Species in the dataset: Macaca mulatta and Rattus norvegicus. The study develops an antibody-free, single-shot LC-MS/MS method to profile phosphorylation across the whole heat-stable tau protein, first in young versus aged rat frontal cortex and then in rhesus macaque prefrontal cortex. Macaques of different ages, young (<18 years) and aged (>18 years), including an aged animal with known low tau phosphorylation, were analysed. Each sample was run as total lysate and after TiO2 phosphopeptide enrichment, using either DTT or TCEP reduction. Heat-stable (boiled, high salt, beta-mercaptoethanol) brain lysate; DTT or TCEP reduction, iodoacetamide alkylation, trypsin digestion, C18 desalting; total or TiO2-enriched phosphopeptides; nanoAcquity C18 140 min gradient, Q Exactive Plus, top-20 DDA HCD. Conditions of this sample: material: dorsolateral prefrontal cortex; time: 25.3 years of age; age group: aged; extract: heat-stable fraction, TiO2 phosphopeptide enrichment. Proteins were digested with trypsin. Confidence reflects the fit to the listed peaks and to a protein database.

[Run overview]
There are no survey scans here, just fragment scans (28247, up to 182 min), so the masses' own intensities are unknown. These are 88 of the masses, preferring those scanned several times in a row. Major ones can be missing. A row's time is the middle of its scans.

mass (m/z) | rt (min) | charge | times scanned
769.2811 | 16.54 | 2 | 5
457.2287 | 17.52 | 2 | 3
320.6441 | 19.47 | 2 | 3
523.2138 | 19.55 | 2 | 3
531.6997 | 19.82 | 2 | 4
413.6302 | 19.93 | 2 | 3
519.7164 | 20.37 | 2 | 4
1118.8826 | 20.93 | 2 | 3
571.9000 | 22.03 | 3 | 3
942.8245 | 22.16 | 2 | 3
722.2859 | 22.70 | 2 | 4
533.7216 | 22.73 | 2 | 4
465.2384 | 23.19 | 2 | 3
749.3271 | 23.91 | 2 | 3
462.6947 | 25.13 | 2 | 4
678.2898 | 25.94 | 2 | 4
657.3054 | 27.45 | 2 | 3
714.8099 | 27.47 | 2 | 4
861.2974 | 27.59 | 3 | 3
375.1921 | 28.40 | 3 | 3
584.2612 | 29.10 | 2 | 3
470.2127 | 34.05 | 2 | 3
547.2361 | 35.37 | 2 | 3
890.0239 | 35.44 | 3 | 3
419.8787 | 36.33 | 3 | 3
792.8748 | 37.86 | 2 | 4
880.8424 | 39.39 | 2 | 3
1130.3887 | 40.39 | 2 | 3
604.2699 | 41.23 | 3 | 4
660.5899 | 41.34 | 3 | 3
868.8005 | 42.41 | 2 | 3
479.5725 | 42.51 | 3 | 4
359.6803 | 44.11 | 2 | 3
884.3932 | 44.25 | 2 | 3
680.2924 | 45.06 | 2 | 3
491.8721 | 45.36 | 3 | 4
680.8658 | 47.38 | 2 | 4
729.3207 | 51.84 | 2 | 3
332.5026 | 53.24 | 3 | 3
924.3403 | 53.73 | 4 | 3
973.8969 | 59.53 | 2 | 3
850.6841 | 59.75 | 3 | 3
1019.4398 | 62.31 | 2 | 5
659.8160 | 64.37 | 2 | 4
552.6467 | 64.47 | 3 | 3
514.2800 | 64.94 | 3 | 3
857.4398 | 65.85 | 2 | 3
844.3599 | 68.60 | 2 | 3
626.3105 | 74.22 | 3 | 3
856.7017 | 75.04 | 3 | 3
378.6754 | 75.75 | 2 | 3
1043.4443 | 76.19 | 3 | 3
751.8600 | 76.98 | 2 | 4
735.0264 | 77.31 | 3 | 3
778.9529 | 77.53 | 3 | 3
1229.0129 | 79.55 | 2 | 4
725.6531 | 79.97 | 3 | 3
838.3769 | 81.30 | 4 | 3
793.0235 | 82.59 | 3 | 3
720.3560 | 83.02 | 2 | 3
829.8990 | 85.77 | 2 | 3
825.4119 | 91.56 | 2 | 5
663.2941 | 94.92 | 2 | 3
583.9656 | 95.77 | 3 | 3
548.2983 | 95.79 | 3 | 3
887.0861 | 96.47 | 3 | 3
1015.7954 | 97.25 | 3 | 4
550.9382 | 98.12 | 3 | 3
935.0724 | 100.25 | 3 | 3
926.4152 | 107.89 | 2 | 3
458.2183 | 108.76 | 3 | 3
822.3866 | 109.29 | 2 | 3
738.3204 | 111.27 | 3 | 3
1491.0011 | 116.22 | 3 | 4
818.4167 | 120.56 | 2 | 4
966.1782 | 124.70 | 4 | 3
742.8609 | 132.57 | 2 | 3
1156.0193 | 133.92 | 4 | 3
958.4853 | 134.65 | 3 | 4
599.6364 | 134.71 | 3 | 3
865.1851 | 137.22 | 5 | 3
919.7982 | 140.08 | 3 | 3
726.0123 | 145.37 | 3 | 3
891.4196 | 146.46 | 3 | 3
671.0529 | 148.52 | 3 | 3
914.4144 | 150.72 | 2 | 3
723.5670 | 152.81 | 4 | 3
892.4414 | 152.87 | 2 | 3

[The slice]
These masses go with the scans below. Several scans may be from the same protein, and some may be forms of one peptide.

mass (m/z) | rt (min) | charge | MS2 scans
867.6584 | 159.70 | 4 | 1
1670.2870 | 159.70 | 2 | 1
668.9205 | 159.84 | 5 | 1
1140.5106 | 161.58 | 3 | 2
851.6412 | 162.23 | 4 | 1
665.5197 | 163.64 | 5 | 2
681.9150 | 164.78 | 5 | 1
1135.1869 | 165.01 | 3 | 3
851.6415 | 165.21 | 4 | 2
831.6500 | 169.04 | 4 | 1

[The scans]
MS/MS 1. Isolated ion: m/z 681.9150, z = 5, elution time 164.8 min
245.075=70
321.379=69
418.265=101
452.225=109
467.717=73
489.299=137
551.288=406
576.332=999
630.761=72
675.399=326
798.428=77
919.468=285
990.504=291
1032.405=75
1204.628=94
Matched peaks: [(245.075, "int. DE"), (418.265, "y4"), (452.225, "b4"), (489.299, "y5"), (551.288, "b5"), (576.332, "y6"), (630.761, "b12-H3PO4++"), (675.399, "y7"), (798.428, "y16-H2O++"), (919.468, "y9"), (990.504, "y10"), (1032.405, "b10-H3PO4"), (1204.628, "y12")]
Hits:
  HLSNVS(ph)S(ph)TGSIDMVDSPQLATLADEVSASLAK with an M+2 precursor, 10%
  HLSNVSS(ph)TGS(ph)IDMVDSPQLATLADEVSASLAK with an M+2 precursor, 10%
  HLSNVSS(ph)TGSIDMVDS(ph)PQLATLADEVSASLAK with an M+2 precursor, 10%
  HLSNVS(ph)STGSIDMVDS(ph)PQLATLADEVSASLAK with an M+2 precursor, 10%
Protein: Microtubule-associated protein tau (MAPT, P57786), if the peptide is right

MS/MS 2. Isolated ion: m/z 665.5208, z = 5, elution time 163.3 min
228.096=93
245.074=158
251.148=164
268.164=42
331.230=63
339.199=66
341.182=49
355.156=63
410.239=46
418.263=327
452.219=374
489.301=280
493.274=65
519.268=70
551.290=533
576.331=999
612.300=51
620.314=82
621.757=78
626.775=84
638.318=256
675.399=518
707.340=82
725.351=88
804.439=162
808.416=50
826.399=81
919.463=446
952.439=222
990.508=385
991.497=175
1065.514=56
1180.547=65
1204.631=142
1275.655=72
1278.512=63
Matched peaks: [(245.074, "int. DE"), (251.148, "b2"), (331.230, "y3"), (339.199, "int. PQL"), (410.239, "int. PQLA"), (418.263, "y4"), (452.219, "b4"), (489.301, "y5"), (551.290, "b5"), (576.331, "y6"), (620.314, "b6-H2O"), (638.318, "b6"), (675.399, "y7"), (707.340, "b7-H2O"), (725.351, "b7"), (804.439, "y8"), (826.399, "b8"), (919.463, "y9"), (952.439, "b10-H3PO4"), (990.508, "y10"), (1065.514, "b11-H3PO4"), (1180.547, "b12-H3PO4"), (1204.631, "y12"), (1275.655, "y13"), (1278.512, "b12")]
Hits:
  HLSNVSSTGS(ph)IDMVDSPQLATLADEVSASLAK, 50%
  HLSNVSSTGSIDMVDS(ph)PQLATLADEVSASLAK, 35%
  HLSNVSST(ph)GSIDMVDSPQLATLADEVSASLAK, 10%
Protein: Microtubule-associated protein tau (MAPT, P57786)

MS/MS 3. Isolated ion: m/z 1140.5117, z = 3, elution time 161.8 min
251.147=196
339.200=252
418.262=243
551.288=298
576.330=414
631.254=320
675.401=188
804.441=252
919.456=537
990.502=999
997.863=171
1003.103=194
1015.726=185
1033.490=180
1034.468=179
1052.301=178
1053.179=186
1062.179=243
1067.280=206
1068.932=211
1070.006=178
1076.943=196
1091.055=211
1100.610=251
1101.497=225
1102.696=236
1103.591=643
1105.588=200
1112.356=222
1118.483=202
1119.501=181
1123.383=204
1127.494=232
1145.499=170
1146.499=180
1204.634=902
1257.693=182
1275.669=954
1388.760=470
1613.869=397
Matched peaks: [(251.147, "b2"), (339.200, "int. PQL"), (418.262, "y4"), (551.288, "b5"), (576.330, "y6"), (631.254, "b12-NH3++"), (675.401, "y7"), (804.441, "y8"), (919.456, "y9"), (990.502, "y10"), (1103.591, "y11"), (1145.499, "b11-H2O"), (1146.499, "b11-H2O iso1"), (1204.634, "y12"), (1275.669, "y13"), (1388.760, "y14"), (1613.869, "y16")]
Hits:
  HLSNVSS(ph)TGSIDM(ox)VDS(ph)PQLATLADEVSASLAK, 10%
  HLSNVS(ph)STGSIDM(ox)VDS(ph)PQLATLADEVSASLAK, 10%
  HLSNVS(ph)S(ph)TGSIDM(ox)VDSPQLATLADEVSASLAK, 10%
  HLSNVS(ph)STGS(ph)IDM(ox)VDSPQLATLADEVSASLAK, 5%
Protein: Microtubule-associated protein tau (MAPT, P57786), if the peptide is right

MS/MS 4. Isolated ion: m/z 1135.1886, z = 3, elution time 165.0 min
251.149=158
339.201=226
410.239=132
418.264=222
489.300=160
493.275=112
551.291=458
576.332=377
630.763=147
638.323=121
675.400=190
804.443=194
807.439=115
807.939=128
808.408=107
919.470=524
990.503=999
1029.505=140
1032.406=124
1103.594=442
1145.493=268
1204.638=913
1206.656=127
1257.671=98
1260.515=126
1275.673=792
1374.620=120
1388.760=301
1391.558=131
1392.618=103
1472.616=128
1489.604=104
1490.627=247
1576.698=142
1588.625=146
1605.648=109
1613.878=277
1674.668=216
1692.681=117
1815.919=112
Matched peaks: [(251.149, "b2"), (339.201, "int. PQL"), (410.239, "int. PQLA"), (418.264, "y4"), (489.300, "y5"), (551.291, "b5"), (576.332, "y6"), (630.763, "b12-H3PO4++"), (638.323, "b6"), (675.400, "y7"), (804.443, "y8"), (807.439, "y16++"), (807.939, "y16++ iso1"), (919.470, "y9"), (990.503, "y10"), (1032.406, "b10-H3PO4"), (1103.594, "y11"), (1145.493, "b11-H3PO4"), (1204.638, "y12"), (1257.671, "y13-H2O"), (1260.515, "b12-H3PO4"), (1275.673, "y13"), (1388.760, "y14"), (1391.558, "b13-H3PO4"), (1490.627, "b14-H3PO4"), (1605.648, "b15-H3PO4"), (1613.878, "y16"), (1692.681, "b16-H3PO4"), (1815.919, "y18")]
Hits:
  HLSNVSS(ph)TGS(ph)IDMVDSPQLATLADEVSASLAK, 45%
  HLSNVSS(ph)T(ph)GSIDMVDSPQLATLADEVSASLAK, 25%
  HLSNVSST(ph)GS(ph)IDMVDSPQLATLADEVSASLAK, 20%
Protein: Microtubule-associated protein tau (MAPT, P57786)

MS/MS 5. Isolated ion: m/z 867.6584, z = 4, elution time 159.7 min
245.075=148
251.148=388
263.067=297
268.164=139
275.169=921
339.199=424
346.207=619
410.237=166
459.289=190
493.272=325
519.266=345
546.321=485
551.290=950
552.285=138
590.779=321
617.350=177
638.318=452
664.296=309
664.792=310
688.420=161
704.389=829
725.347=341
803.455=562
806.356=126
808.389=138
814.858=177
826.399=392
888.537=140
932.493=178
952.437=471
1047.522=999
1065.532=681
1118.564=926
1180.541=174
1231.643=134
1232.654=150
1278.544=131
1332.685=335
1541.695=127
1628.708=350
Matched peaks: [(245.075, "int. DE"), (251.148, "b2"), (263.067, "int. DM(ox)"), (275.169, "y2"), (339.199, "int. PQL"), (346.207, "y3"), (410.237, "int. PQLA"), (459.289, "y4"), (546.321, "y5"), (551.290, "b5"), (590.779, "b12-H3PO4++"), (617.350, "y6"), (638.318, "b6"), (664.296, "b13-H3PO4++"), (664.792, "b13-H3PO4++ iso1"), (704.389, "y7"), (725.347, "b7"), (803.455, "y8"), (808.389, "b8-H2O"), (814.858, "b16-H3PO4++"), (826.399, "b8"), (932.493, "y9"), (952.437, "b10-H3PO4"), (1047.522, "y10"), (1065.532, "b11-H3PO4"), (1118.564, "y11"), (1180.541, "b12-H3PO4"), (1231.643, "y12"), (1232.654, "y12 iso1"), (1332.685, "y13"), (1541.695, "b15-H3PO4"), (1628.708, "b16-H3PO4")]
Hits:
  HLSNVSSTGS(ph)IDM(ox)VDSPQLATLADEVSASLAKQ, 90%
  HLSNVSST(ph)GSIDM(ox)VDSPQLATLADEVSASLAKQ, 5%
Protein: Microtubule-associated protein tau (MAPT, P57786)

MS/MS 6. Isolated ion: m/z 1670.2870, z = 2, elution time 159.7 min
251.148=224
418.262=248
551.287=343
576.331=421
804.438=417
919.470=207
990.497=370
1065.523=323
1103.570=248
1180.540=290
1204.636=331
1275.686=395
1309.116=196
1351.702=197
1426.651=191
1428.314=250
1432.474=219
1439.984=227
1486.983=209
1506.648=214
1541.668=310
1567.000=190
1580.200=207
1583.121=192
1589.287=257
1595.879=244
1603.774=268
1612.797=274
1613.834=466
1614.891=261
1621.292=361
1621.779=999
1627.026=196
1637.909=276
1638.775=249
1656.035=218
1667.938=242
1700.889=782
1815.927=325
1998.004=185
Matched peaks: [(251.148, "b2"), (418.262, "y4"), (551.287, "b5"), (576.331, "y6"), (804.438, "y8"), (919.470, "y9"), (990.497, "y10"), (1065.523, "b11-H3PO4"), (1103.570, "y11"), (1180.540, "b12-H3PO4"), (1204.636, "y12"), (1275.686, "y13"), (1426.651, "b14-H3PO4"), (1541.668, "b15-H3PO4"), (1595.879, "y16-H2O"), (1613.834, "y16"), (1621.292, "precursor-H3PO4++"), (1700.889, "y17"), (1815.927, "y18")]
Hits:
  HLSNVSS(ph)TGSIDM(ox)VDSPQLATLADEVSASLAK, 25%
  HLSNVS(ph)STGSIDM(ox)VDSPQLATLADEVSASLAK, 25%
  HLSNVSSTGS(ph)IDM(ox)VDSPQLATLADEVSASLAK, 20%
  HLSNVSST(ph)GSIDM(ox)VDSPQLATLADEVSASLAK, 15%
Protein: Microtubule-associated protein tau (MAPT, P57786)

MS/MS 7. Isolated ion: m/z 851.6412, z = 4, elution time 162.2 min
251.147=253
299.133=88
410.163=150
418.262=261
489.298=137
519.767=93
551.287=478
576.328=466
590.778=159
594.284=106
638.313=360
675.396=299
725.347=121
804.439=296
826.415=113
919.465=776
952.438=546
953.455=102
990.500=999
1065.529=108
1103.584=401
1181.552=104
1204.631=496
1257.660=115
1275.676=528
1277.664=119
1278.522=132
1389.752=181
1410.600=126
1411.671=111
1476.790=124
Matched peaks: [(251.147, "b2"), (418.262, "y4"), (489.298, "y5"), (551.287, "b5"), (576.328, "y6"), (590.778, "b12-H3PO4++"), (638.313, "b6"), (675.396, "y7"), (725.347, "b7"), (804.439, "y8"), (919.465, "y9"), (952.438, "b10-H3PO4"), (990.500, "y10"), (1065.529, "b11-H3PO4"), (1103.584, "y11"), (1204.631, "y12"), (1257.660, "y13-H2O"), (1275.676, "y13"), (1278.522, "b12")]
Hits:
  HLSNVSST(ph)GSIDMVDS(ph)PQLATLADEVSASLAK, 45%
  HLSNVSSTGS(ph)IDMVDS(ph)PQLATLADEVSASLAK, 40%
  HLSNVSS(ph)TGSIDMVDS(ph)PQLATLADEVSASLAK, 10%
Protein: Microtubule-associated protein tau (MAPT, P57786)

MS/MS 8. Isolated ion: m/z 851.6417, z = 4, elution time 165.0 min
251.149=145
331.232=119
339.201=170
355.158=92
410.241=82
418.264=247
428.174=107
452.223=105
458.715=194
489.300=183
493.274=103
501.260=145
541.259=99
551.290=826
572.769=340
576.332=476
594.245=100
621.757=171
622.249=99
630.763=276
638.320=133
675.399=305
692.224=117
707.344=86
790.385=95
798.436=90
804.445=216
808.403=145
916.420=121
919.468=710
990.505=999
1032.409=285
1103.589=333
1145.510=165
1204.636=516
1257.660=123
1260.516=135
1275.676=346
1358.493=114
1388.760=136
Matched peaks: [(251.149, "b2"), (331.232, "y3"), (339.201, "int. PQL"), (410.241, "int. PQLA"), (418.264, "y4"), (428.174, "int. DSPQ"), (452.223, "b4"), (489.300, "y5"), (551.290, "b5"), (576.332, "y6"), (630.763, "b12-H3PO4++"), (638.320, "b6"), (675.399, "y7"), (707.344, "b7-H3PO4"), (798.436, "y16-H2O++"), (804.445, "y8"), (919.468, "y9"), (990.505, "y10"), (1032.409, "b10-H3PO4"), (1103.589, "y11"), (1204.636, "y12"), (1257.660, "y13-H2O"), (1260.516, "b12-H3PO4"), (1275.676, "y13"), (1358.493, "b12"), (1388.760, "y14")]
Hits:
  HLSNVSS(ph)TGS(ph)IDMVDSPQLATLADEVSASLAK, 45%
  HLSNVSS(ph)T(ph)GSIDMVDSPQLATLADEVSASLAK, 25%
  HLSNVSST(ph)GS(ph)IDMVDSPQLATLADEVSASLAK, 25%
Protein: Microtubule-associated protein tau (MAPT, P57786)

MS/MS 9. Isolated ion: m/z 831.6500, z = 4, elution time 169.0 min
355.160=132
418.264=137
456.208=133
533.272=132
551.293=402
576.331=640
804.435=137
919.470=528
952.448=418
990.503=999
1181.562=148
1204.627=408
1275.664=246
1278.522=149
Matched peaks: [(418.264, "y4"), (533.272, "b11-H3PO4++"), (551.293, "b5"), (576.331, "y6"), (804.435, "y8"), (919.470, "y9"), (952.448, "b10-H3PO4"), (990.503, "y10"), (1204.627, "y12"), (1275.664, "y13"), (1278.522, "b12")]
Hits:
  HLSNVSS(ph)TGSIDMVDSPQLATLADEVSASLAK, 30%
  HLSNVS(ph)STGSIDMVDSPQLATLADEVSASLAK, 25%
  HLSNVSSTGS(ph)IDMVDSPQLATLADEVSASLAK, 15%
  HLSNVSST(ph)GSIDMVDSPQLATLADEVSASLAK, 15%
Protein: Microtubule-associated protein tau (MAPT, P57786), if the peptide is right

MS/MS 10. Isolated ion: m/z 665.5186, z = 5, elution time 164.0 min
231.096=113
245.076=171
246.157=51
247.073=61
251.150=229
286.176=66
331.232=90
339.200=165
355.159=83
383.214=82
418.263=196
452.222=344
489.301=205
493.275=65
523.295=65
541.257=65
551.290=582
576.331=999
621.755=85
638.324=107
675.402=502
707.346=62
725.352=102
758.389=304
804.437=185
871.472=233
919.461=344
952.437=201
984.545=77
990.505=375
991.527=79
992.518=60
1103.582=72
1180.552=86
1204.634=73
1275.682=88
Matched peaks: [(245.076, "int. DE"), (247.073, "int. DM"), (251.150, "b2"), (286.176, "int. LAT"), (331.232, "y3"), (339.200, "int. PQL"), (418.263, "y4"), (452.222, "b4"), (489.301, "y5"), (523.295, "a5"), (551.290, "b5"), (576.331, "y6"), (638.324, "b6"), (675.402, "y7"), (707.346, "b7-H2O"), (725.352, "b7"), (804.437, "y8"), (919.461, "y9"), (952.437, "b10-H2O"), (990.505, "y10"), (1103.582, "y11"), (1180.552, "b12-H2O"), (1204.634, "y12"), (1275.682, "y13")]
Hits:
  HLSNVSSTGSIDMVDS(ph)PQLATLADEVSASLAK, 35%
  HLSNVSST(ph)GSIDMVDSPQLATLADEVSASLAK, 25%
  HLSNVSSTGS(ph)IDMVDSPQLATLADEVSASLAK, 25%
  HLSNVSS(ph)TGSIDMVDSPQLATLADEVSASLAK, 10%
Protein: Microtubule-associated protein tau (MAPT, P57786)

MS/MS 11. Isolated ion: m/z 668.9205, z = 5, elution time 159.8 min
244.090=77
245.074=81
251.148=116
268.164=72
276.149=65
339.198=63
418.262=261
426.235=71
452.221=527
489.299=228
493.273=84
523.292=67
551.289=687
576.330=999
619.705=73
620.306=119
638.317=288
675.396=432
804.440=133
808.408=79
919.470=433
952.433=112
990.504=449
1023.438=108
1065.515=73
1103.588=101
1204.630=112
Matched peaks: [(245.074, "int. DE"), (251.148, "b2"), (276.149, "b5++"), (339.198, "int. PQL"), (418.262, "y4"), (452.221, "b4"), (489.299, "y5"), (523.292, "a5"), (551.289, "b5"), (576.330, "y6"), (620.306, "b6-H2O"), (638.317, "b6"), (675.396, "y7"), (804.440, "y8"), (919.470, "y9"), (952.433, "b10-H2O"), (990.504, "y10"), (1065.515, "b11-H2O"), (1103.588, "y11"), (1204.630, "y12")]
Hits:
  HLSNVSSTGSIDM(ox)VDS(ph)PQLATLADEVSASLAK with an M+1 precursor, 35%
  HLSNVSS(ph)TGSIDM(ox)VDSPQLATLADEVSASLAK with an M+1 precursor, 20%
  HLSNVSSTGS(ph)IDM(ox)VDSPQLATLADEVSASLAK with an M+1 precursor, 15%
  HLSNVSST(ph)GSIDM(ox)VDSPQLATLADEVSASLAK with an M+1 precursor, 10%
Protein: Microtubule-associated protein tau (MAPT, P57786), if the peptide is right

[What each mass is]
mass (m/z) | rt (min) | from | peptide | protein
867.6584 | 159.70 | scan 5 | HLSNVSSTGS(ph)IDM(ox)VDSPQLATLADEVSASLAKQ (site uncertain) | MAPT
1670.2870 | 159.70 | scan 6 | HLSNVSS(ph)TGSIDM(ox)VDSPQLATLADEVSASLAK (site uncertain) | MAPT
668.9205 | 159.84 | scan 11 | HLSNVSSTGSIDM(ox)VDS(ph)PQLATLADEVSASLAK with an M+1 precursor (only a guess) | MAPT, if the peptide is right
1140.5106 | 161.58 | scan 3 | HLSNVSS(ph)TGSIDM(ox)VDS(ph)PQLATLADEVSASLAK (only a guess) | MAPT, if the peptide is right
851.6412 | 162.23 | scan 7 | HLSNVSST(ph)GSIDMVDS(ph)PQLATLADEVSASLAK (site uncertain) | MAPT
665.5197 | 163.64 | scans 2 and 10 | HLSNVSSTGS(ph)IDMVDSPQLATLADEVSASLAK (site uncertain) | MAPT
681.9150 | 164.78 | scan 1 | HLSNVS(ph)S(ph)TGSIDMVDSPQLATLADEVSASLAK with an M+2 precursor (only a guess) | MAPT, if the peptide is right
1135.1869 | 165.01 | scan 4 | HLSNVSS(ph)TGS(ph)IDMVDSPQLATLADEVSASLAK (site uncertain) | MAPT
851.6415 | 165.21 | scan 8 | HLSNVSS(ph)TGS(ph)IDMVDSPQLATLADEVSASLAK (site uncertain) | MAPT
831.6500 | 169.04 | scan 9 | HLSNVSS(ph)TGSIDMVDSPQLATLADEVSASLAK (only a guess) | MAPT, if the peptide is right

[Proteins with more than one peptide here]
- Scans 2, 4, 5, 6, 7, 8 and 10: 2 peptides of Microtubule-associated protein tau (MAPT, P57786). These scans cover residues 425-457 of its 459 residues. Scans 1, 3, 9 and 11 may belong here too.